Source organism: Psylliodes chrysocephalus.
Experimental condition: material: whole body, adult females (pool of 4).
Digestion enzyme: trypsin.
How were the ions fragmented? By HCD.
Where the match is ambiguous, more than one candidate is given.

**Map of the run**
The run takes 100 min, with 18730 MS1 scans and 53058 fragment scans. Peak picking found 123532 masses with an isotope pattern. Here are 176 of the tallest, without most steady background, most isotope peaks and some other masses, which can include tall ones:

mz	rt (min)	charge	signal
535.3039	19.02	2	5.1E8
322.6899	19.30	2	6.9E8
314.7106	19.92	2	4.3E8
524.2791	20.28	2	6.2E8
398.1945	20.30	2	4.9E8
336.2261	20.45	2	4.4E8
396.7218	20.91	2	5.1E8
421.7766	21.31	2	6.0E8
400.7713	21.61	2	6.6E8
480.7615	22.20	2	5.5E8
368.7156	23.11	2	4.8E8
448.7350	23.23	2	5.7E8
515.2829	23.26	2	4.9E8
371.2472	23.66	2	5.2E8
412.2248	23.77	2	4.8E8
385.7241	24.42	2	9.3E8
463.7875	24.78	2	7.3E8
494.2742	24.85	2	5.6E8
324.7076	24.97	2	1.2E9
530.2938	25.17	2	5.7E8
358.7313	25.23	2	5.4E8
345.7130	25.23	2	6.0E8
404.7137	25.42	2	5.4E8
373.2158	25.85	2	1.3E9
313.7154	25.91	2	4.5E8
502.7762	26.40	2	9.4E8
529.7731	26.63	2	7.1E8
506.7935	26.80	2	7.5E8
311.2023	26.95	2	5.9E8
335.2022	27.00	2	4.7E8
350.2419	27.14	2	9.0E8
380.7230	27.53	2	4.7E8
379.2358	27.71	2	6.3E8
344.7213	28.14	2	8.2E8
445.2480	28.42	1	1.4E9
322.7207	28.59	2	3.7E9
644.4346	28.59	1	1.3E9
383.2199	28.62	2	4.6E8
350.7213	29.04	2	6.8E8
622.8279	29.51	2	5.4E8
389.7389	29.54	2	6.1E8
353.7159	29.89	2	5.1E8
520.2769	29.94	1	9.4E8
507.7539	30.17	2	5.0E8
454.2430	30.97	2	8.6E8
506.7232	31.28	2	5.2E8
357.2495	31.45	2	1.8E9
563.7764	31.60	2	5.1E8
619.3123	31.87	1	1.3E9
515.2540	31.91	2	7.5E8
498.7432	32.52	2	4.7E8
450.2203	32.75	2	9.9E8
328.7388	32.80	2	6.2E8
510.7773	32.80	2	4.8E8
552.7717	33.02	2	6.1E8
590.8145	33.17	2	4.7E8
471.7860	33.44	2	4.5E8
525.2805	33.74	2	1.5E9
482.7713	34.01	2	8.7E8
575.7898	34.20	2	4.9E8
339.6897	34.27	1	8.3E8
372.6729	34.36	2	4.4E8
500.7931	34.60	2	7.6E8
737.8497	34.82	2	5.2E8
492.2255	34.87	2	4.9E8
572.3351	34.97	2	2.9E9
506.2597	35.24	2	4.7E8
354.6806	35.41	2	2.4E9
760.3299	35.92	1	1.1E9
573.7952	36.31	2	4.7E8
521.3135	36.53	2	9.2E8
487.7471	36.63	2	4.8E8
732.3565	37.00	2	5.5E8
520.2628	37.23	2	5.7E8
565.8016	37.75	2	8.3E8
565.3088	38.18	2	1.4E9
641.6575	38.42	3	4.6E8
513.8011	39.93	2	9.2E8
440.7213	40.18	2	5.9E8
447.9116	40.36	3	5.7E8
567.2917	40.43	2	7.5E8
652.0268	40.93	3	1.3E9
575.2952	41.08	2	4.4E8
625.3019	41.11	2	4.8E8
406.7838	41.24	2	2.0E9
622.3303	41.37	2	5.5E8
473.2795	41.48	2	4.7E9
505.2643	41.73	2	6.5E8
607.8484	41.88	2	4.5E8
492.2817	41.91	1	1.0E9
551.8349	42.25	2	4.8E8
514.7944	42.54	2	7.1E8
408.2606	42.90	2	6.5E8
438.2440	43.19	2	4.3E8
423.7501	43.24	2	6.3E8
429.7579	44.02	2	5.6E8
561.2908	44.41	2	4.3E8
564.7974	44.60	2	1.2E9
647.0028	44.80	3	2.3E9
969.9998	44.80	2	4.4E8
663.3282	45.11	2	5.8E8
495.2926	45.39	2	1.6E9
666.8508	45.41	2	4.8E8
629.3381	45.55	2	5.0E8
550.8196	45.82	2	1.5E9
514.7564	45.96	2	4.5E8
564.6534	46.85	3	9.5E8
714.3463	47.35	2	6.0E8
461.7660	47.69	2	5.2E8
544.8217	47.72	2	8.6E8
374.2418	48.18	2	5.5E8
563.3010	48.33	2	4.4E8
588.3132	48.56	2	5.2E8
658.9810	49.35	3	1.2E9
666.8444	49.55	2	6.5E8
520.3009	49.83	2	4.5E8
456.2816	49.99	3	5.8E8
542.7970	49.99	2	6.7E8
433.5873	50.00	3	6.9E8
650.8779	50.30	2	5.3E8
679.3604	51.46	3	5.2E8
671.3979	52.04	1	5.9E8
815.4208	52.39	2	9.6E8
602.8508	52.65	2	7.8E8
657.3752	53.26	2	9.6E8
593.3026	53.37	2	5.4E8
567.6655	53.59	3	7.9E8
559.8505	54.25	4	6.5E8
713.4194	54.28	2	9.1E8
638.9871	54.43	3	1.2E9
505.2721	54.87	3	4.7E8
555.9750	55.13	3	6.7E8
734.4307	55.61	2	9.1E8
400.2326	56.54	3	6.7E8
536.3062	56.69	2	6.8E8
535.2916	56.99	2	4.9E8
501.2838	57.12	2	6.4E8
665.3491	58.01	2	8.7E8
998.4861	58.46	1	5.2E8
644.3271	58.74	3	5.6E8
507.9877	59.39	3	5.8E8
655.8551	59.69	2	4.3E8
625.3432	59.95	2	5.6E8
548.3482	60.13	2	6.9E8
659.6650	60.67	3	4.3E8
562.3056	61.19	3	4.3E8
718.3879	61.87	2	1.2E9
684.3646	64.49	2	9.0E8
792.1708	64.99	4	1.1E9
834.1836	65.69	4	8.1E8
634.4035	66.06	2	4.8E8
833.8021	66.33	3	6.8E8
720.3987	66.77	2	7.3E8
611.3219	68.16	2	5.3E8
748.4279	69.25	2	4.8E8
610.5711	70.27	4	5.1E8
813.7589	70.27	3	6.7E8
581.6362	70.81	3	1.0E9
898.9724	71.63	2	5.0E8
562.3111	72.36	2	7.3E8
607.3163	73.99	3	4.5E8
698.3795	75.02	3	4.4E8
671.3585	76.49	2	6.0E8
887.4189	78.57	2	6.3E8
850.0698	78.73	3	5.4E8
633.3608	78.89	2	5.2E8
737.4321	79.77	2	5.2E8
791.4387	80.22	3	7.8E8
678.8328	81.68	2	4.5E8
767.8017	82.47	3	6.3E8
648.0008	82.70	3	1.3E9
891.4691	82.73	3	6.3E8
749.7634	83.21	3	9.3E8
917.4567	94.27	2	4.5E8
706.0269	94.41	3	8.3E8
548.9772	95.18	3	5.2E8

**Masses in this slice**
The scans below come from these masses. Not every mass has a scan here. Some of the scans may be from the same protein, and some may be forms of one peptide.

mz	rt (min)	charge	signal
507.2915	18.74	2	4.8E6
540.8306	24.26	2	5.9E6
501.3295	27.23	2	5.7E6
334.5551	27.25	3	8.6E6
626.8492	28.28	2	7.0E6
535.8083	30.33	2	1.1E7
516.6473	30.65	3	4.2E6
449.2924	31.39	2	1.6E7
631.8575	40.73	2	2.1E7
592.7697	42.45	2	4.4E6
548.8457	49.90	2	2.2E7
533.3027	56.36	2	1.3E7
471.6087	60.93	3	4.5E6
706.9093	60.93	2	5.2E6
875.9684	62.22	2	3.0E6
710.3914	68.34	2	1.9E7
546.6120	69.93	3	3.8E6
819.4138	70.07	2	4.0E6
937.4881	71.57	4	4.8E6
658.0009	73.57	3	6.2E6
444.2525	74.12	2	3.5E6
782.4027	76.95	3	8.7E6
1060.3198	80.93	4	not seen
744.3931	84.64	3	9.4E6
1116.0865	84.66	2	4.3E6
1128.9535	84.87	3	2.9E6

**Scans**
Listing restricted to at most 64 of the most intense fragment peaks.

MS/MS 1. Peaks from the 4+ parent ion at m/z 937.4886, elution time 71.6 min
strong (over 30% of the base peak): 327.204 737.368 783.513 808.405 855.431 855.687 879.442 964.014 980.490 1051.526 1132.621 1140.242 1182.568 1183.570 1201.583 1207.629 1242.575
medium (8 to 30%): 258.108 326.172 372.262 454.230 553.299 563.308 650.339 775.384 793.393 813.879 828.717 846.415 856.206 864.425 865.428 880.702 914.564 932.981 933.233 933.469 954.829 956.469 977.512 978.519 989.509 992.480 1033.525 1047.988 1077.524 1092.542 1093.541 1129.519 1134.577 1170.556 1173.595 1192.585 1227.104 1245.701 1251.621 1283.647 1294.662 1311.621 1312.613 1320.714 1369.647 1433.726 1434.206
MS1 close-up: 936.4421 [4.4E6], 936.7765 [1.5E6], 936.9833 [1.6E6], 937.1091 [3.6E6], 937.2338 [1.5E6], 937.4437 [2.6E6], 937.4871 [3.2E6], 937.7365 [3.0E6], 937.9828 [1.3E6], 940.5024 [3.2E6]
Labelled peaks: {"y3 +KPK": 372.262, "y7": 783.513, "y8 +M": 914.564, "y10 +SM": 1132.621, "y11 +L": 1245.701, "y18++": 964.014, "y27+++": 954.829, "y32+++": 1140.242, "b16++": 846.415, "b20++": 1051.526, "b23++ +GQD": 1201.583, "b23-H2O++": 1192.585, "precursor-NH3++++": 932.981, "internal DAA": 258.108, "internal VVQ": 327.204, "precursor-NH3++++ isotope": 933.233}
Best match: EVVQDVTLHDLDAANAKPQGGQDVLSMMGQLLKPK picked at isotope +1
Certainty: 0.90
Other possibilities: n/a
Protein: RuvB-like helicase (PSYICH_LOCUS4079, A0A9P0CN99)

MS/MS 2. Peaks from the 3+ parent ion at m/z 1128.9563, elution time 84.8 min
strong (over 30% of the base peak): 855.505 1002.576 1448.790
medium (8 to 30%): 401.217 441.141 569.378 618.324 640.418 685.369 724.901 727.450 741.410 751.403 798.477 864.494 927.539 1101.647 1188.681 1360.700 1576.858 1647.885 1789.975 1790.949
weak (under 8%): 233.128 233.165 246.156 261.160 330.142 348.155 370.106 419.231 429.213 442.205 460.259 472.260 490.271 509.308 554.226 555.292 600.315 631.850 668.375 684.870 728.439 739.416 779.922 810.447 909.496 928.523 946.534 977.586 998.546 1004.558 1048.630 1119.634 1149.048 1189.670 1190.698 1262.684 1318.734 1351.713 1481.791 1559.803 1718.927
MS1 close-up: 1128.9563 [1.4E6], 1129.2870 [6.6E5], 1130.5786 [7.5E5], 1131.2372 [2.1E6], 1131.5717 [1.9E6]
Labelled peaks: {"y2 +AR": 246.156, "y5 +PLL": 569.378, "y6 +A": 640.418, "y7 +S": 727.450, "y8 +A": 798.477, "y9 +G": 855.505, "y10 +F": 1002.576, "y11 +V": 1101.647, "y12 +S": 1188.681, "y14 +PY": 1448.790, "y14++": 724.901, "y15 +Q": 1576.858, "y16 +A": 1647.885, "y17 +A": 1718.927, "y18 +A": 1789.975, "b2 +FL": 261.160, "b4 +AQ": 460.259, "b6 +SA": 618.324, "b9 +PLV": 927.539, "b14": 1481.791, "y15-NH3": 1559.803, "y15-H2O++": 779.922, "b6-H2O": 600.315, "b8-H2O": 810.447, "a2": 233.165, "internal PYS": 348.155, "internal AQNQ": 442.205, "internal PLVAQ": 509.308}
Best match: FLAQSAPLVAQNQLIAAAQPYSVFGASAPLLAR picked at isotope +1
Certainty: 0.99
Other possibilities: n/a
Protein: Cuticle protein (PSYICH_LOCUS9883, A0A9P0GGE9)

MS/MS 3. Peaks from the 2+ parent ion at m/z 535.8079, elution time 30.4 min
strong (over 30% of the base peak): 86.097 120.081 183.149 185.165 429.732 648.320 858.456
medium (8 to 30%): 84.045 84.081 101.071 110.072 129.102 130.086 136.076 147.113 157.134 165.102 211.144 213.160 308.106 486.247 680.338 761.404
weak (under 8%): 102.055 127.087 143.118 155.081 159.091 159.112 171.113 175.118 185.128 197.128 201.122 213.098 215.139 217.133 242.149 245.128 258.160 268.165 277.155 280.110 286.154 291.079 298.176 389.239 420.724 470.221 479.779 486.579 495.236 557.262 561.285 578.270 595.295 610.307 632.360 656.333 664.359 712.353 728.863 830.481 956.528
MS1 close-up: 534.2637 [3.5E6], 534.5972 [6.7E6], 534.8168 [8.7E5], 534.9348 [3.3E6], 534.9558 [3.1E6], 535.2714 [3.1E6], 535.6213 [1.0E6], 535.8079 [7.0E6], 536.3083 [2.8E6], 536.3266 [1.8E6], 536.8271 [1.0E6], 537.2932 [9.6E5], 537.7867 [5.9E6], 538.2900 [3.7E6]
Labelled peaks: {"y1 +K": 147.113, "y3 +IE": 389.239, "y5 +GD": 561.285, "y6 +S": 648.320, "y7 +I": 761.404, "y8 +P": 858.456, "y8++": 429.732, "b2 +IV": 213.160, "y1-H2O": 129.102, "y1-NH3": 130.086, "y8-H2O++": 420.724, "b7-H2O": 664.359, "a2": 185.165, "internal PI-CO": 183.149, "internal VP": 197.128, "internal IS": 201.122, "internal PI": 211.144, "internal PIS": 298.176, "internal PISGD": 470.221, "immonium E-H2O": 84.045, "immonium K-NH3": 84.081, "immonium L/I": 86.097, "immonium E": 102.055}
Best match: IVPISGDIEK
Certainty: 0.95
Other possibilities: n/a
Protein: Fatty acyl-CoA reductase (PSYICH_LOCUS14727, A0A9P0D7V1)

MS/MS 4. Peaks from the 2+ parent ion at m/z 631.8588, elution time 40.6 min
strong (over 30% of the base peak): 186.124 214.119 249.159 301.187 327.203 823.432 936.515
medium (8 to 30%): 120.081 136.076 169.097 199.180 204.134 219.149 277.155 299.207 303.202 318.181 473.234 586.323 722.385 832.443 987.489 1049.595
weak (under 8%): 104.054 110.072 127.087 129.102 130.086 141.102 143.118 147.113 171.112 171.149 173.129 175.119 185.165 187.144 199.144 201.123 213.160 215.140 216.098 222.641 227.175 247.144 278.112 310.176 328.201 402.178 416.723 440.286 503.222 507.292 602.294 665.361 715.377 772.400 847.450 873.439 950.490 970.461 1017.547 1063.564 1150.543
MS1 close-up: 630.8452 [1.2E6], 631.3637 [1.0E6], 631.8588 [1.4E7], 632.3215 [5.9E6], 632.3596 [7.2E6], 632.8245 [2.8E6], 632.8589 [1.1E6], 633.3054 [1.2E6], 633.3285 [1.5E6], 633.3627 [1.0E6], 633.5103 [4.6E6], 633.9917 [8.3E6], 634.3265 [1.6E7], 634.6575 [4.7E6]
Labelled peaks: {"y1 +K": 147.113, "y2 +G": 204.134, "y3 +V": 303.202, "y5 +GF": 507.292, "y7 +GT": 665.361, "y8 +G": 722.385, "y9 +T": 823.432, "y10 +I": 936.515, "y11 +L": 1049.595, "b2 +NV": 214.119, "b3 +L": 327.203, "b4 +I": 440.286, "y1-H2O": 129.102, "y1-NH3": 130.086, "b3-NH3": 310.176, "a2": 186.124, "a3": 299.207, "internal VL-CO": 185.165, "internal IT-CO": 187.144, "internal LI-CO": 199.180, "internal VL": 213.160, "internal IT": 215.140, "internal TGG": 216.098, "internal FV-CO": 219.149, "internal LI": 227.175, "internal FV": 247.144, "immonium F": 120.081}
Best match: NVLITGGTGFVGK
Certainty: 0.99
Other possibilities: n/a
Protein: Fatty acyl-CoA reductase (PSYICH_LOCUS14727, A0A9P0D7V1)

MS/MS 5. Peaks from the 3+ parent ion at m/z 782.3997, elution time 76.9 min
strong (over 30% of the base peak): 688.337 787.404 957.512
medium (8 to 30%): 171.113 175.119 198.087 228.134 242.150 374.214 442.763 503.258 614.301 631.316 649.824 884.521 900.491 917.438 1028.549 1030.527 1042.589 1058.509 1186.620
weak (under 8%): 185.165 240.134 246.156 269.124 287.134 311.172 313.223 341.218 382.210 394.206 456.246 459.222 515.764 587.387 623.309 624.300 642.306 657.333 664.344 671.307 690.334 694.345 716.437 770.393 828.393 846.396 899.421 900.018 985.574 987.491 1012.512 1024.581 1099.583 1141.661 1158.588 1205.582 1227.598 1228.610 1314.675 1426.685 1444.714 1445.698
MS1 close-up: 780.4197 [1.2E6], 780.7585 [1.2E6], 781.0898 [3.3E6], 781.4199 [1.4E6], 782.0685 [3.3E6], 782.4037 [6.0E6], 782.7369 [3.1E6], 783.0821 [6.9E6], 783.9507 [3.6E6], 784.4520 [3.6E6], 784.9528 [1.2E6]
Labelled peaks: {"y1 +R": 175.119, "y2 +A": 246.156, "y3 +Q": 374.214, "y4 +E": 503.258, "y5 +Q": 631.316, "y6 +G": 688.337, "y7 +V": 787.404, "y7++": 394.206, "y8 +L": 900.491, "y9 +G": 957.512, "y10 +A": 1028.549, "y11 +A": 1099.583, "y12 +S": 1186.620, "y13 +Q": 1314.675, "b2 +GL": 171.113, "b3 +G": 228.134, "b4 +L": 341.218, "b5 +D": 456.246, "b7 +DA": 642.306, "b9 +GF": 846.396, "b10 +A": 917.438, "b11 +I": 1030.527, "b12 +Q": 1158.588, "b16": 1444.714, "y6-NH3": 671.307, "b7-H2O": 624.300, "b9-H2O": 828.393, "b10-H2O": 899.421, "b11-H2O": 1012.512, "b13-H2O": 1227.598, "b16-H2O": 1426.685, "a4": 313.223, "internal IQ": 242.150, "internal QSA-H2O": 269.124, "internal QSA": 287.134, "b13-H2O isotope": 1228.610}
Best match: GLGLDDAGFAIQSAAGLVGQEQAR picked at isotope +1
Certainty: 0.99
Other possibilities: n/a
Protein: RuvB-like helicase (PSYICH_LOCUS4079, A0A9P0CN99)

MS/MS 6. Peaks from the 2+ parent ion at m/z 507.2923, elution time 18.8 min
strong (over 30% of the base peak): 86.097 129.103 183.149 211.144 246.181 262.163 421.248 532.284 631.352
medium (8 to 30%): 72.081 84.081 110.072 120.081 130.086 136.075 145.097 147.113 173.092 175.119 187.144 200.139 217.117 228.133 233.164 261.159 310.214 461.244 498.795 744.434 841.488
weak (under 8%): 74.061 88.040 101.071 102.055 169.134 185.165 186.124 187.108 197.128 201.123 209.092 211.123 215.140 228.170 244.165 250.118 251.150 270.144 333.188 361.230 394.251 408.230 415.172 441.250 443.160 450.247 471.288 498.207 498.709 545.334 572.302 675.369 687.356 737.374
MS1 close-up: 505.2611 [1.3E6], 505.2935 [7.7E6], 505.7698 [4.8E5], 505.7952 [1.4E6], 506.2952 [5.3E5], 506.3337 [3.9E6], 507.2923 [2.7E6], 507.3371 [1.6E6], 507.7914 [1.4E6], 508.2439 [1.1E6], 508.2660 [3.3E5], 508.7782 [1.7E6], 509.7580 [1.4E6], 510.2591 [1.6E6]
Labelled peaks: {"y1 +R": 175.119, "y3 +TG": 333.188, "y4 +Q": 461.244, "y5 +A": 532.284, "y6 +V": 631.352, "y7 +L": 744.434, "y8 +P": 841.488, "y8++": 421.248, "b2 +TA": 173.092, "b3 +P": 270.144, "a1": 74.061, "a2": 145.097, "internal PLV": 310.214, "immonium V": 72.081, "immonium L/I": 86.097, "immonium Q": 101.071}
Best match: TAPLVAQTGR
Certainty: 0.99
Other possibilities: n/a
Protein: Cuticle protein (PSYICH_LOCUS9883, A0A9P0GGE9)

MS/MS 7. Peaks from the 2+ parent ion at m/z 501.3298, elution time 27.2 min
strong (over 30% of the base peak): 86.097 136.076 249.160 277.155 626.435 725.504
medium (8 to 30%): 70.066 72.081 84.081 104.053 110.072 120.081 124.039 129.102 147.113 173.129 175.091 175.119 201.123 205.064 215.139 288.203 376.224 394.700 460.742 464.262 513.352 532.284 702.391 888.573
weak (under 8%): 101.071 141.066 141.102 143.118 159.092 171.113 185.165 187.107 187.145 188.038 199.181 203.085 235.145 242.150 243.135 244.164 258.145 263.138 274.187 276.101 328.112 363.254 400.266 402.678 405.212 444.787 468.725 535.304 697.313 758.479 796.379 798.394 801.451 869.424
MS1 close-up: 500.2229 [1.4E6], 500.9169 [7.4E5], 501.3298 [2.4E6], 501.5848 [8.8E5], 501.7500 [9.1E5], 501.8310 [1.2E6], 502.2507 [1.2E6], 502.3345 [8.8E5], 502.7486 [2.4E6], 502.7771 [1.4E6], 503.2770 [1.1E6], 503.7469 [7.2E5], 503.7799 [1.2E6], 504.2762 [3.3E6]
Labelled peaks: {"y1 +K": 147.113, "y2 +P": 244.164, "y3 +R": 400.266, "y4 +I": 513.352, "y5 +L": 626.435, "y6 +V": 725.504, "y6++": 363.254, "y7 +Y": 888.573, "y7++": 444.787, "b2 +IY": 277.155, "b3 +V": 376.224, "y1-H2O": 129.102, "a2": 249.160, "internal YV-CO": 235.145, "internal YV": 263.138, "immonium P": 70.066, "immonium V": 72.081, "immonium K-NH3": 84.081, "immonium L/I": 86.097, "immonium Y": 136.076}
Best match: IYVLIRPK
Certainty: 0.99
Other possibilities: n/a
Protein: Fatty acyl-CoA reductase (PSYICH_LOCUS14727, A0A9P0D7V1)

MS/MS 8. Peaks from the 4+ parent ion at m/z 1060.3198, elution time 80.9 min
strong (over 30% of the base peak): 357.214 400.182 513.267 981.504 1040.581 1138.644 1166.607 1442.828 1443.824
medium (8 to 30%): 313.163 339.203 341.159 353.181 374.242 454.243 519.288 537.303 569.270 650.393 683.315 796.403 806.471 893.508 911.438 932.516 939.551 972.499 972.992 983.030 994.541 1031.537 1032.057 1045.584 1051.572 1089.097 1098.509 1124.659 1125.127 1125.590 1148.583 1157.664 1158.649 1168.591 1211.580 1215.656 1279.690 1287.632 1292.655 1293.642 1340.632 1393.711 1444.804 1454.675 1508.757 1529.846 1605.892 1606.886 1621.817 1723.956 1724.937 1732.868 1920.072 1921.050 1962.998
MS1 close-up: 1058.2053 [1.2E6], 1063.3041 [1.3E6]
Labelled peaks: {"y4": 374.242, "y5 +Y": 537.303, "y6 +L": 650.393, "y8 +GV": 806.471, "y9 +S": 893.508, "y10 +T": 994.541, "y11 +G": 1051.572, "y12 +N[Deamidated]": 1166.607, "y13 +I": 1279.690, "y14 +N": 1393.711, "y15 +D": 1508.757, "y16 +L": 1621.817, "y19++ +PGW": 981.504, "b3 +DKI": 357.214, "b17++": 939.551, "b19++ +SD": 1040.581, "b20++ +P": 1089.097, "b21++ +V": 1138.644, "b23++ +PG": 1215.656, "y12-H2O": 1148.583, "y19-H2O++": 972.499, "y19-NH3++": 972.992, "b3-H2O": 339.203, "b19-NH3++": 1032.057, "internal PGW": 341.159, "internal NIN[Deamidated]G": 400.182, "internal PGWL": 454.243, "internal PGWLD": 569.270, "internal PGWLDN": 683.315}
Best match: DKIPAVIIRPTIVC[Carbamidomethyl]STISDPVPGWLDNIN[Deamidated]GTSGVLYGVAK picked at isotope +1
Certainty: 0.90
Other possibilities: n/a
Protein: Fatty acyl-CoA reductase (PSYICH_LOCUS14727, A0A9P0D7V1)

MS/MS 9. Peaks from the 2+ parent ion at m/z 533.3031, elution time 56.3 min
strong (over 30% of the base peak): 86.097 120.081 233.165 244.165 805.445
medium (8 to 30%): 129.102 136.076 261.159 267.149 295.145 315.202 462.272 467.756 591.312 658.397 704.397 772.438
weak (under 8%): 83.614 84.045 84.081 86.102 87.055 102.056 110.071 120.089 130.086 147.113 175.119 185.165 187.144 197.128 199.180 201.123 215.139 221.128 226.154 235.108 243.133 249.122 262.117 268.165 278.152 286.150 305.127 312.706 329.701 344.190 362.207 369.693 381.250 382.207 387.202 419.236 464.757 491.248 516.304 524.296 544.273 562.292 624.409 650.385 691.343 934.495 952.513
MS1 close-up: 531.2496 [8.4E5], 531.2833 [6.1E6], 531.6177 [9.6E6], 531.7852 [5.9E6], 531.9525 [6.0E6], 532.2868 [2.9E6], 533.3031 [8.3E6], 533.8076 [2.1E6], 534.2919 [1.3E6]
Labelled peaks: {"y1 +K": 147.113, "y2 +P": 244.165, "y3 +A": 315.202, "y4 +F": 462.272, "y5 +E": 591.312, "y6 +L": 704.397, "y7 +T": 805.445, "y8 +F": 952.513, "b2 +LF": 261.159, "b3 +T": 362.207, "y1-H2O": 129.102, "y1-NH3": 130.086, "y2-H2O": 226.154, "y6-NH3++": 344.190, "y8-H2O": 934.495, "y8-H2O++": 467.756, "a2": 233.165, "precursor-H2O++": 524.296, "internal TL-CO": 187.144, "internal TL-H2O": 197.128, "internal TL": 215.139, "internal FT-CO": 221.128, "internal LE": 243.133, "internal FT": 249.122, "internal FTLE": 491.248, "immonium E-H2O": 84.045, "immonium K-NH3": 84.081, "immonium L/I": 86.097, "immonium E": 102.056, "immonium F": 120.081}
Best match: LFTLEFAPK
Certainty: 0.99
Other possibilities: n/a
Protein: Small ribosomal subunit protein uS15m (PSYICH_LOCUS10155, A0A9P0D1C7)

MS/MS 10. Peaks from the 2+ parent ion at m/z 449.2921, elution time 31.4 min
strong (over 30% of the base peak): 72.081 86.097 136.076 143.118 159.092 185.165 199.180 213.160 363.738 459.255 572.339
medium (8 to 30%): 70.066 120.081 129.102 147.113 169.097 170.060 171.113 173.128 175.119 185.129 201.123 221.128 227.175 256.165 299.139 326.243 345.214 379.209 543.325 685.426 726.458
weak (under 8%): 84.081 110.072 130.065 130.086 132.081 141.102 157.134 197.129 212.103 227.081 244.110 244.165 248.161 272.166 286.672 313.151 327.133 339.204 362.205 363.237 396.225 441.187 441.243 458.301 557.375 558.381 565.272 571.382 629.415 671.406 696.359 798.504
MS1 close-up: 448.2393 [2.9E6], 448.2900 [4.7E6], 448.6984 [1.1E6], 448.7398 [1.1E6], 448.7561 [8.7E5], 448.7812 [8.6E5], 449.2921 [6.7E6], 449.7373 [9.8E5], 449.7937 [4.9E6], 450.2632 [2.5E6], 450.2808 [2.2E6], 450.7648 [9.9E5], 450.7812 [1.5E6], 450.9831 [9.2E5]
Labelled peaks: {"y1 +K": 147.113, "y2 +T": 248.161, "y3 +N": 362.205, "y4 +P": 459.255, "y5 +L": 572.339, "y5++": 286.672, "y6 +I": 685.426, "y7 +L": 798.504, "b2 +VL": 213.160, "b3 +I": 326.243, "y1-H2O": 129.102, "y1-NH3": 130.086, "y4-H2O": 441.243, "y4-H2O++": 221.128, "a2": 185.165, "internal LI-CO": 199.180, "internal PN": 212.103, "internal LI": 227.175, "internal PNT": 313.151, "immonium P": 70.066, "immonium V": 72.081, "immonium K-NH3": 84.081, "immonium L/I": 86.097}
Best match: VLILPNTK
Certainty: 0.99
Other possibilities: n/a
Protein: THIF-type NAD/FAD binding fold domain-containing protein (PSYICH_LOCUS3155, A0A9P0GA14)

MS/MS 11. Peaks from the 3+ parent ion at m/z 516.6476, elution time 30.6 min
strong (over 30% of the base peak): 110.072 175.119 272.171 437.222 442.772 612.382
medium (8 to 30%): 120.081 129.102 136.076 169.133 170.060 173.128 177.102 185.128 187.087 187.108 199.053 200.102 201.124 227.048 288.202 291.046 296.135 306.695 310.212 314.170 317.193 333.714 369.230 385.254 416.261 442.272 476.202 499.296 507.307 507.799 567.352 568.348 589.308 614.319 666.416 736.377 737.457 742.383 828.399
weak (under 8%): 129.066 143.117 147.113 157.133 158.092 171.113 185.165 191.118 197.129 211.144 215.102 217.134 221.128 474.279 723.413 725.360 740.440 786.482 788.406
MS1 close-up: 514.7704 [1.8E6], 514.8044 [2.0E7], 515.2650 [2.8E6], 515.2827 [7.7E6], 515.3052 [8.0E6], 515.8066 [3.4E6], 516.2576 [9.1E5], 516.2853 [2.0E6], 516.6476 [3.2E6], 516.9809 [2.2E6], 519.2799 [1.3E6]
Labelled peaks: {"y1 +R": 175.119, "y3 +AA": 317.193, "y4 +V": 416.261, "y6 +PV": 612.382, "y6++": 306.695, "y7 +Q": 740.440, "b5": 567.352, "b6 +V": 666.416, "b6++": 333.714, "b7 +A": 737.457, "b7++": 369.230, "y1-NH3": 158.092, "y7-NH3": 723.413, "internal PLV": 310.212}
Best match: KEPLVVAAQPVVAAR
Certainty: 0.99
Other possibilities: n/a
Protein: Cuticle protein (PSYICH_LOCUS9883, A0A9P0GGE9)

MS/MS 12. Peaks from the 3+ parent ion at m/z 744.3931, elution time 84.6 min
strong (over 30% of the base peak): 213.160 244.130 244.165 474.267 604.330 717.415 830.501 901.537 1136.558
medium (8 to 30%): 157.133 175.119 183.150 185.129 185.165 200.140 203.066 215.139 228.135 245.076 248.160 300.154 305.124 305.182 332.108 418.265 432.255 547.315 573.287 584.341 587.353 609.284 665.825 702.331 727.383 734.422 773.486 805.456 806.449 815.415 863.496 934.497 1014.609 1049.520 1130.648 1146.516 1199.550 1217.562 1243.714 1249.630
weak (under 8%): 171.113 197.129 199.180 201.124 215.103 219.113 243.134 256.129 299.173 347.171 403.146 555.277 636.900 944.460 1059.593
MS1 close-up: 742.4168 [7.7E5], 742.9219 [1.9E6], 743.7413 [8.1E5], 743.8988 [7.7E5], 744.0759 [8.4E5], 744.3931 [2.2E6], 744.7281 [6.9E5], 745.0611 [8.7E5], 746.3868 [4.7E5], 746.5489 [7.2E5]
Labelled peaks: {"y2 +TK": 248.160, "y3 +G": 305.182, "y4 +I": 418.265, "y5 +E": 547.315, "y6 +G": 604.330, "y7 +L": 717.415, "y8 +I": 830.501, "y9 +A": 901.537, "y10 +I": 1014.609, "b6": 573.287, "b7 +E": 702.331, "b8 +I": 815.415, "b9 +E": 944.460, "b11 +SD": 1146.516, "b12 +A": 1217.562, "y4-NH3++": 201.124, "b3-H2O": 256.129, "b6-H2O": 555.277, "b12-H2O": 1199.550, "internal EGL": 300.154, "internal ESD": 332.108, "internal ESDA": 403.146}
Best match: ATTEGLEIESDAIAILGEIGTK
Certainty: 0.99
Other possibilities: n/a
Protein: RuvB-like helicase (PSYICH_LOCUS4079, A0A9P0CN99)

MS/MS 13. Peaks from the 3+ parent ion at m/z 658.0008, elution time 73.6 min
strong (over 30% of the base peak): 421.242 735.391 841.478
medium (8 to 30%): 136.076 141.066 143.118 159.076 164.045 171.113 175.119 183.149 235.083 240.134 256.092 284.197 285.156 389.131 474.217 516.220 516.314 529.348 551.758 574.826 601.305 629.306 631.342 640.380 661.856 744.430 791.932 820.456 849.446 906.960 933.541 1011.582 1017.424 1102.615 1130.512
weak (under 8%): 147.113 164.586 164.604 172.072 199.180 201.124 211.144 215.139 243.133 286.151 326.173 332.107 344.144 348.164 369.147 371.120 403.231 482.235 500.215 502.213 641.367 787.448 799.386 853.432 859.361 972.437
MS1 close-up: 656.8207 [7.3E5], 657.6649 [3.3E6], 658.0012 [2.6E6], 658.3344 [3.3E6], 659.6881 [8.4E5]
Labelled peaks: {"y1 +R": 175.119, "y3 +LD": 403.231, "y4 +L": 516.314, "y5 +D": 631.342, "y6 +L": 744.430, "y7 +P": 841.478, "y7++": 421.242, "y9 +GI": 1011.582, "y10++ +H": 574.826, "y12++ +SS": 661.856, "y13++ +F": 735.391, "y14++ +I": 791.932, "y15++ +D": 849.446, "y16++ +D": 906.960, "b2 +GT": 159.076, "b4 +DD": 389.131, "b5 +I": 502.213, "b10": 1017.424, "b11 +I": 1130.512, "b2-H2O": 141.066, "b3-H2O": 256.092, "b4-H2O": 371.120, "b10-H2O++": 500.215, "a5": 474.217, "internal GI-CO": 143.118, "internal GI": 171.113, "internal IP-CO": 183.149, "internal IP": 211.144, "internal PLD": 326.173, "internal TDD": 332.107, "internal DDI": 344.144}
Best match: GTDDIFSSHGIPLDLLDR picked at isotope +1
Certainty: 0.99
Other possibilities: n/a
Protein: RuvB-like helicase (PSYICH_LOCUS4079, A0A9P0CN99)

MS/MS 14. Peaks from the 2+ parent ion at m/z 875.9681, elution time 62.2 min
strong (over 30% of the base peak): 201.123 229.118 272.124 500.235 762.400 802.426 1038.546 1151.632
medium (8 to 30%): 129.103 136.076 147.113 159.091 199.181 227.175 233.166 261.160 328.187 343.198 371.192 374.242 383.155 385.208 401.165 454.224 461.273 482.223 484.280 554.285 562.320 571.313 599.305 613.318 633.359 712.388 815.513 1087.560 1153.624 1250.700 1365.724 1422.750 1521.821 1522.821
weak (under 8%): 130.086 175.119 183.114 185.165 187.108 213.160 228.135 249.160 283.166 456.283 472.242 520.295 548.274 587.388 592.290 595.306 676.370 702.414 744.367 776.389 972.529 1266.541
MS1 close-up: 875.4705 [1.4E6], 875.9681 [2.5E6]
Labelled peaks: {"y1 +K": 147.113, "y4 +GAV": 374.242, "y5 +S": 461.273, "y6 +T": 562.320, "y7 +A": 633.359, "y8 +E": 762.400, "y10 +YI": 1038.546, "y11 +I": 1151.632, "y12 +V": 1250.700, "y13 +D": 1365.724, "y14 +G": 1422.750, "y15 +V": 1521.821, "b2 +VE": 229.118, "b3 +V": 328.187, "b4 +G": 385.208, "b5 +D": 500.235, "b6 +V": 599.305, "b7 +I": 712.388, "y1-H2O": 129.103, "y1-NH3": 130.086, "b5-H2O": 482.223, "a2": 201.123, "a5": 472.242, "a6": 571.313, "internal VI-CO": 185.165, "internal VI": 213.160, "internal GAV": 228.135, "internal VGD": 272.124, "internal VGDV": 371.192, "internal EVGD": 401.165, "immonium Y": 136.076, "y15 isotope": 1522.821}
Best match: VEVGDVIYIEATSGAVK picked at isotope +1
Certainty: 0.99
Other possibilities: n/a
Protein: RuvB-like helicase (PSYICH_LOCUS4079, A0A9P0CN99)

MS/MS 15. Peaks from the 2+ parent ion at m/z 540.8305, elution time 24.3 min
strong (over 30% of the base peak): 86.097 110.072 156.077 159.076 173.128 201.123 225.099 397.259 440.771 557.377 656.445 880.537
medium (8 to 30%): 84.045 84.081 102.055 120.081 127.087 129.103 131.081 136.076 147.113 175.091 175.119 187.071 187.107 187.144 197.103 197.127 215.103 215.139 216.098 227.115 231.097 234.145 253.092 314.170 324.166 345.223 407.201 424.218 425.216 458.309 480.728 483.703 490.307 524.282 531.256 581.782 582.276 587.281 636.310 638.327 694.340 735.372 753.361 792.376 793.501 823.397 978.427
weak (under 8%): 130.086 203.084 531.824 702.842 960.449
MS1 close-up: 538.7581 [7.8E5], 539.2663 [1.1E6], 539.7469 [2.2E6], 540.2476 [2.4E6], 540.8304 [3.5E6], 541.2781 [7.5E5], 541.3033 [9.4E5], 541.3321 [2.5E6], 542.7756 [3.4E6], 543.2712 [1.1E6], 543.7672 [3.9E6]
Labelled peaks: {"y1 +R": 175.119, "y3 +GL": 345.223, "y4 +I": 458.309, "y5 +V": 557.377, "y6 +V": 656.445, "y7 +H": 793.501, "y7++": 397.259, "y8 +S": 880.537, "y8++": 440.771, "y9++ +V": 490.307, "b2 +TV": 201.123, "b4 +SH": 425.216, "b5 +V": 524.282, "b4-H2O": 407.201, "a2": 173.128, "precursor-H2O++": 531.824, "internal VS": 187.107, "internal SH-CO": 197.103, "internal SH": 225.099, "internal VSH": 324.166, "immonium L/I": 86.097, "immonium H": 110.072}
Best match: TVSHVVIGLR
Certainty: 0.99
Other possibilities: n/a
Protein: RuvB-like helicase (PSYICH_LOCUS4079, A0A9P0CN99)

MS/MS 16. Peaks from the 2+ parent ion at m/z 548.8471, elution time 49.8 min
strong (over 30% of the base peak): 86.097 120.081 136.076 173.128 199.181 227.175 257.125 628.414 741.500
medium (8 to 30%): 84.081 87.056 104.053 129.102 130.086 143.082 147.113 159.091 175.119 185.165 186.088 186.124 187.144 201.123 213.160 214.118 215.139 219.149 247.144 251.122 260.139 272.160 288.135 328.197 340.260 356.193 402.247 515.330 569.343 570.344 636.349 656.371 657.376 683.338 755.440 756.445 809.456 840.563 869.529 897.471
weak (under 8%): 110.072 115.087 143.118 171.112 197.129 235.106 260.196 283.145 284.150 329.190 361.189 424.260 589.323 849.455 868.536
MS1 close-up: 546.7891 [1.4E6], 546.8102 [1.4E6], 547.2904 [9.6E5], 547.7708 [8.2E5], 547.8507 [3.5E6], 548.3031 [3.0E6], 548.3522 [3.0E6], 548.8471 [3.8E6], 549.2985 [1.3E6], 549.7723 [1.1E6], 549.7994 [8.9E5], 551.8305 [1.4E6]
Labelled peaks: {"y1 +R": 175.119, "y3 +NI": 402.247, "y4 +I": 515.330, "y5 +L": 628.414, "y6 +L": 741.500, "y7 +V": 840.563, "b2 +AA": 143.082, "b3 +N": 257.125, "b4 +V": 356.193, "a2": 115.087, "a4": 328.197, "internal LLI": 340.260, "immonium L/I": 86.097, "immonium N": 87.056}
Best match: AANVLLINIR
Certainty: 0.99
Other possibilities: n/a
Protein: THIF-type NAD/FAD binding fold domain-containing protein (PSYICH_LOCUS3155, A0A9P0GA14)

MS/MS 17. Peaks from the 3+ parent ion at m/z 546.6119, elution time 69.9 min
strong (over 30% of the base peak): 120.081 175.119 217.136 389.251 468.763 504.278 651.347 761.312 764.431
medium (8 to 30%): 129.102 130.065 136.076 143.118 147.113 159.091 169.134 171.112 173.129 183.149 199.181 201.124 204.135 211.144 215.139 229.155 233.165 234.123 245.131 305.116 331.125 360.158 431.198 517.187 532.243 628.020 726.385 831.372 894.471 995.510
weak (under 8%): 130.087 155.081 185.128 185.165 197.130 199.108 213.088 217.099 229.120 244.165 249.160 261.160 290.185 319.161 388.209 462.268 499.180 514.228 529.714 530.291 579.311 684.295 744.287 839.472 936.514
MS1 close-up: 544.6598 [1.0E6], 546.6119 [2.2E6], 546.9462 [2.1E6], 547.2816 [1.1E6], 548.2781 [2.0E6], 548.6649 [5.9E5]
Labelled peaks: {"y1 +R": 175.119, "y3 +TI": 389.251, "y4 +D": 504.278, "y5 +F": 651.347, "y6 +L": 764.431, "b2 +MI": 245.131, "b3 +D": 360.158, "b4 +A": 431.198, "b5 +T": 532.243, "b7 +ND": 761.312, "b5-H2O": 514.228, "b7-NH3": 744.287, "a2": 217.136, "internal TI-H2O": 197.130, "internal ID-CO": 201.124, "internal TI": 215.139, "internal ID": 229.120, "internal LF-CO": 233.165, "internal LF": 261.160, "internal TND": 331.125, "immonium F": 120.081}
Best match: MIDATNDILFDTIR
Certainty: 0.99
Other possibilities: n/a
Protein: Fatty acyl-CoA reductase (PSYICH_LOCUS14727, A0A9P0D7V1)

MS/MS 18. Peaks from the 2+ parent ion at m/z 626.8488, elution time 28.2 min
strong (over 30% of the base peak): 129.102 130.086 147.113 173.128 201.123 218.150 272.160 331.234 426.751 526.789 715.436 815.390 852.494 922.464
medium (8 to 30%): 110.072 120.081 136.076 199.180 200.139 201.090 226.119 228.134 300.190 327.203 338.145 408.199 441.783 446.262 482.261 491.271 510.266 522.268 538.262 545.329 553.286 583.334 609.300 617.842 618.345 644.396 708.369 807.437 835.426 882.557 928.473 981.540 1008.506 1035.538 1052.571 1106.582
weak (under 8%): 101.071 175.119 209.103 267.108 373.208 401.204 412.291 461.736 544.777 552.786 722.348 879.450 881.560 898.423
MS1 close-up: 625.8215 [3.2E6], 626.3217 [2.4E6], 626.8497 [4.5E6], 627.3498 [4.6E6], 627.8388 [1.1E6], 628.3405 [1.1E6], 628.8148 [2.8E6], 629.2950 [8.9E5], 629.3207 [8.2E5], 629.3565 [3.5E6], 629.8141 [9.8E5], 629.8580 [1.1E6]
Labelled peaks: {"y1 +K": 147.113, "y2 +A": 218.150, "y3 +L": 331.234, "y4 +D": 446.262, "y5 +V": 545.329, "y6 +V": 644.396, "y7 +A": 715.436, "y8 +H": 852.494, "y8++": 426.751, "y9 +E": 981.540, "y9++": 491.271, "y10 +A": 1052.571, "y10++": 526.789, "y11++ +L": 583.334, "b2 +SL": 201.123, "b3 +A": 272.160, "b4 +E": 401.204, "b5 +H": 538.262, "b6 +A": 609.300, "b7 +V": 708.369, "b8 +V": 807.437, "b9 +D": 922.464, "b9++": 461.736, "b10 +L": 1035.538, "b11 +A": 1106.582, "y1-H2O": 129.102, "y1-NH3": 130.086, "y2-H2O": 200.139, "y9-H2O++": 482.261, "a2": 173.128, "a4": 373.208, "a5": 510.266, "precursor-H2O++": 617.842, "internal HA": 209.103, "internal EH": 267.108, "internal AEH": 338.145, "immonium H": 110.072, "precursor-H2O++ isotope": 618.345}
Best match: SLAEHAVVDLAK
Certainty: 0.99
Other possibilities: n/a
Protein: Fatty acyl-CoA reductase (PSYICH_LOCUS14727, A0A9P0D7V1)
Looks chimeric with: GGIVLPEQAQDK (2+, m/z 627.84): b3 228.134, b4 327.203, y7 815.390, y8 928.473

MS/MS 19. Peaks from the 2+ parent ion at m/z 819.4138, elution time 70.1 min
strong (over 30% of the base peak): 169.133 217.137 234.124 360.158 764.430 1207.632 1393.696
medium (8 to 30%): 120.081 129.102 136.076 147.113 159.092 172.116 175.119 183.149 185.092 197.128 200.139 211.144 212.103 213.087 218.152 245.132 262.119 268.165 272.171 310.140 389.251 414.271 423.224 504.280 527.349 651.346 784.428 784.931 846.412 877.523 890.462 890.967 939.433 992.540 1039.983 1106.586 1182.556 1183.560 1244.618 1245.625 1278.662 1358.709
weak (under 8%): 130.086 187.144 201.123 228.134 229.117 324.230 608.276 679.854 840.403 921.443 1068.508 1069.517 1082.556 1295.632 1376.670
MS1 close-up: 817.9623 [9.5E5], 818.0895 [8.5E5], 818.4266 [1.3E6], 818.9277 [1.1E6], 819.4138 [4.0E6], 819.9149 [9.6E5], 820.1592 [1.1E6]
The same neutral mass as scan 17, at another charge and at about the same time. The peaks in common include that scan's b2, b3, y1, y3, y4, y5 and y6.
Labelled peaks: {"y1 +R": 175.119, "y3 +TI": 389.251, "y4 +D": 504.280, "y5 +F": 651.346, "y6 +L": 764.430, "y7 +I": 877.523, "y8 +D": 992.540, "y9 +N": 1106.586, "y10 +T": 1207.632, "y11 +A": 1278.662, "y12 +D": 1393.696, "b2 +MI": 245.132, "b3 +D": 360.158, "y12-NH3": 1376.670, "a2": 217.137, "internal ID-CO": 201.123, "internal ID": 229.117, "immonium F": 120.081}
Best match: MIDATNDILFDTIR
Certainty: 0.99
Other possibilities: n/a
Protein: Fatty acyl-CoA reductase (PSYICH_LOCUS14727, A0A9P0D7V1)

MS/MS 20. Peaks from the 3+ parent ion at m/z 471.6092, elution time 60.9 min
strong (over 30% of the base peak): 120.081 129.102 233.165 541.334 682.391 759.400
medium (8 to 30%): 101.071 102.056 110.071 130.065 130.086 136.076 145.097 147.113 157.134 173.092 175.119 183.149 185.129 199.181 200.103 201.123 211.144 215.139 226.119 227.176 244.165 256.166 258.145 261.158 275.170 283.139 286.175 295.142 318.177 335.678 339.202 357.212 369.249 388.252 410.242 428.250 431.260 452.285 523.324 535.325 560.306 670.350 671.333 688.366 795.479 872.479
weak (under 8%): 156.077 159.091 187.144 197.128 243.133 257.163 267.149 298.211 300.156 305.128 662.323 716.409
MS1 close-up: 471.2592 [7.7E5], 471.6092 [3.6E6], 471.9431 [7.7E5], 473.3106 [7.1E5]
Labelled peaks: {"y1 +K": 147.113, "y2 +N": 261.158, "y3 +G": 318.177, "y4 +L": 431.260, "y5 +E": 560.306, "y6 +Q": 688.366, "y7 +A": 759.400, "y8 +I": 872.479, "b2 +TA": 173.092, "b3 +I": 286.175, "b4 +A": 357.212, "b6 +LA": 541.334, "y1-H2O": 129.102, "y1-NH3": 130.086, "y6-H2O": 670.350, "y6-NH3": 671.333, "y6-H2O++": 335.678, "b4-H2O": 339.202, "b5-H2O": 452.285, "b6-H2O": 523.324, "a2": 145.097, "internal AIA": 256.166, "internal IAL": 298.211, "internal ELG": 300.156, "internal AIAL": 369.249, "immonium Q": 101.071, "immonium E": 102.056}
Best match: TAIALAIAQELGNK
Certainty: 0.99
Other possibilities: n/a
Protein: RuvB-like helicase (PSYICH_LOCUS4079, A0A9P0CN99)

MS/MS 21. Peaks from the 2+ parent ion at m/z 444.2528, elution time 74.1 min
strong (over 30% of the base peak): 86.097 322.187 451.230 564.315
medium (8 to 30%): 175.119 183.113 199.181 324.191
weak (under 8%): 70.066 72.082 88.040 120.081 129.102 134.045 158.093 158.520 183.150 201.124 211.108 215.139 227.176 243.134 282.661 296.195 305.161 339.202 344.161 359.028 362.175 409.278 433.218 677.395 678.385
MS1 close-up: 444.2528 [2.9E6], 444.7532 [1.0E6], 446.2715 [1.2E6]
Labelled peaks: {"y1 +R": 175.119, "y2 +F": 322.187, "y3 +E": 451.230, "y4 +L": 564.315, "y4++": 282.661, "y5 +L": 677.395, "y5++": 339.202, "b2 +[Gln->pyro-Glu]-QV": 211.108, "b3 +L": 324.191, "y1-NH3": 158.093, "y2-NH3": 305.161, "y3-H2O": 433.218, "a2": 183.113, "a3": 296.195, "internal LL-CO": 199.181, "internal LE-CO": 215.139, "internal LL": 227.176, "internal LE": 243.134, "immonium V": 72.082, "immonium L/I": 86.097, "immonium F": 120.081}
Best match: [Gln->pyro-Glu]-QVLLEFR
Certainty: 0.99
Other possibilities: n/a
Protein: Small ribosomal subunit protein uS15m (PSYICH_LOCUS10155, A0A9P0D1C7)

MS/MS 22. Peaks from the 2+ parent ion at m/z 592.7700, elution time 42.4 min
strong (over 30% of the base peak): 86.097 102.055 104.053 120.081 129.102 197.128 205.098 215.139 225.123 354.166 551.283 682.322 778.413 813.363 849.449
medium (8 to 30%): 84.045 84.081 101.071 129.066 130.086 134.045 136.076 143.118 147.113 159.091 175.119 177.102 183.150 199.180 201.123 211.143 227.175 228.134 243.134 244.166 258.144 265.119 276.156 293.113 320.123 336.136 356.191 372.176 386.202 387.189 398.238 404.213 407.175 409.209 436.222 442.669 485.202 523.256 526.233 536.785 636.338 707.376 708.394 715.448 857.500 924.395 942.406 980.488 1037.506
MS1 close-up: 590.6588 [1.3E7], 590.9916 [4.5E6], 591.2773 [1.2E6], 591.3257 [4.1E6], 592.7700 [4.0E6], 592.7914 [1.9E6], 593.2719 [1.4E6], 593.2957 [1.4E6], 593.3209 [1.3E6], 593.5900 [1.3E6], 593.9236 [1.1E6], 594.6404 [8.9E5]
Labelled peaks: {"y1 +K": 147.113, "y2 +E": 276.156, "y3 +Q": 404.213, "y4 +F": 551.283, "y5 +M": 682.322, "y6 +M": 813.363, "y7 +E": 942.406, "b2 +EL": 243.134, "b3 +E": 372.176, "y1-H2O": 129.102, "y1-NH3": 130.086, "y2-H2O": 258.144, "y3-H2O": 386.202, "y3-NH3": 387.189, "y7-H2O": 924.395, "b2-H2O": 225.123, "b3-H2O": 354.166, "b4-H2O": 485.202, "a1": 102.055, "a2": 215.139, "internal MFQ": 407.175, "immonium E-H2O": 84.045, "immonium K-NH3": 84.081, "immonium L/I": 86.097, "immonium Q": 101.071, "immonium M": 104.053, "immonium F": 120.081}
Best match: ELEMMFQEK
Certainty: 0.99
Other possibilities: n/a
Protein: Diphosphomevalonate decarboxylase (PSYICH_LOCUS6226, A0A9P0GBX9)

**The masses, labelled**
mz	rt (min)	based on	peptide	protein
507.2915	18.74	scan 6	TAPLVAQTGR	Cuticle protein (A0A9P0GGE9)
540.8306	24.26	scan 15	TVSHVVIGLR	RuvB-like helicase (A0A9P0CN99)
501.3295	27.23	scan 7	IYVLIRPK	Fatty acyl-CoA reductase (A0A9P0D7V1)
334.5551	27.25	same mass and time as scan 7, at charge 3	IYVLIRPK	Fatty acyl-CoA reductase (A0A9P0D7V1)
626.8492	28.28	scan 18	SLAEHAVVDLAK	Fatty acyl-CoA reductase (A0A9P0D7V1)
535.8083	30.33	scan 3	IVPISGDIEK	Fatty acyl-CoA reductase (A0A9P0D7V1)
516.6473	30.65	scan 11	KEPLVVAAQPVVAAR	Cuticle protein (A0A9P0GGE9)
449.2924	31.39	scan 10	VLILPNTK	THIF-type NAD/FAD binding fold domain-containing protein (A0A9P0GA14)
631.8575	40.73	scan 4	NVLITGGTGFVGK	Fatty acyl-CoA reductase (A0A9P0D7V1)
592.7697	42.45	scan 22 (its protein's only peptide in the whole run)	ELEMMFQEK	Diphosphomevalonate decarboxylase (A0A9P0GBX9) (rests on one peptide)
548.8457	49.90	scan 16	AANVLLINIR	THIF-type NAD/FAD binding fold domain-containing protein (A0A9P0GA14)
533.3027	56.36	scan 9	LFTLEFAPK	Small ribosomal subunit protein uS15m (A0A9P0D1C7)
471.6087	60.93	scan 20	TAIALAIAQELGNK	RuvB-like helicase (A0A9P0CN99)
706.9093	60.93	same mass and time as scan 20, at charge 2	TAIALAIAQELGNK	RuvB-like helicase (A0A9P0CN99)
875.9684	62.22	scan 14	VEVGDVIYIEATSGAVK picked at isotope +1	RuvB-like helicase (A0A9P0CN99)
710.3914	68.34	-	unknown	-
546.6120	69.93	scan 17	MIDATNDILFDTIR	Fatty acyl-CoA reductase (A0A9P0D7V1)
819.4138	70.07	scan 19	MIDATNDILFDTIR	Fatty acyl-CoA reductase (A0A9P0D7V1)
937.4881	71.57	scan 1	EVVQDVTLHDLDAANAKPQGGQDVLSMMGQLLKPK picked at isotope +1	RuvB-like helicase (A0A9P0CN99)
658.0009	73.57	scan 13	GTDDIFSSHGIPLDLLDR picked at isotope +1	RuvB-like helicase (A0A9P0CN99)
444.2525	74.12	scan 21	[Gln->pyro-Glu]-QVLLEFR	Small ribosomal subunit protein uS15m (A0A9P0D1C7)
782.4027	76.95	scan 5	GLGLDDAGFAIQSAAGLVGQEQAR picked at isotope +1	RuvB-like helicase (A0A9P0CN99)
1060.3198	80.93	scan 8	DKIPAVIIRPTIVC[Carbamidomethyl]STISDPVPGWLDNIN[Deamidated]GTSGVLYGVAK picked at isotope +1	Fatty acyl-CoA reductase (A0A9P0D7V1)
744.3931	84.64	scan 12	ATTEGLEIESDAIAILGEIGTK	RuvB-like helicase (A0A9P0CN99)
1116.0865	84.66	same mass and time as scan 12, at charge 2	ATTEGLEIESDAIAILGEIGTK	RuvB-like helicase (A0A9P0CN99)
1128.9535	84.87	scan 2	FLAQSAPLVAQNQLIAAAQPYSVFGASAPLLAR picked at isotope +1	Cuticle protein (A0A9P0GGE9)

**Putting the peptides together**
- Scans 1, 5, 12, 13, 14, 15 and 20: 7 peptides of RuvB-like helicase (PSYICH_LOCUS4079, A0A9P0CN99). These scans cover residues 23-46, 77-90, 153-162, 185-201, 233-267, 340-357 and 379-400 of its 456 residues.
- Scans 2, 6 and 11: 3 peptides of Cuticle protein (PSYICH_LOCUS9883, A0A9P0GGE9). These scans cover residues 116-130 and 182-224 of its 241 residues.
- Scans 3, 4, 7, 8, 17, 18 and 19: 6 peptides of Fatty acyl-CoA reductase (PSYICH_LOCUS14727, A0A9P0D7V1). These scans cover residues 28-40, 56-63, 72-85, 95-104 and 225-276 of its 525 residues.
- Scans 9 and 21: 2 peptides of Small ribosomal subunit protein uS15m (PSYICH_LOCUS10155, A0A9P0D1C7). These scans cover residues 66-72 and 87-95 of its 283 residues.
- Scans 10 and 16: 2 peptides of THIF-type NAD/FAD binding fold domain-containing protein (PSYICH_LOCUS3155, A0A9P0GA14). These scans cover residues 31-40 and 205-212 of its 335 residues.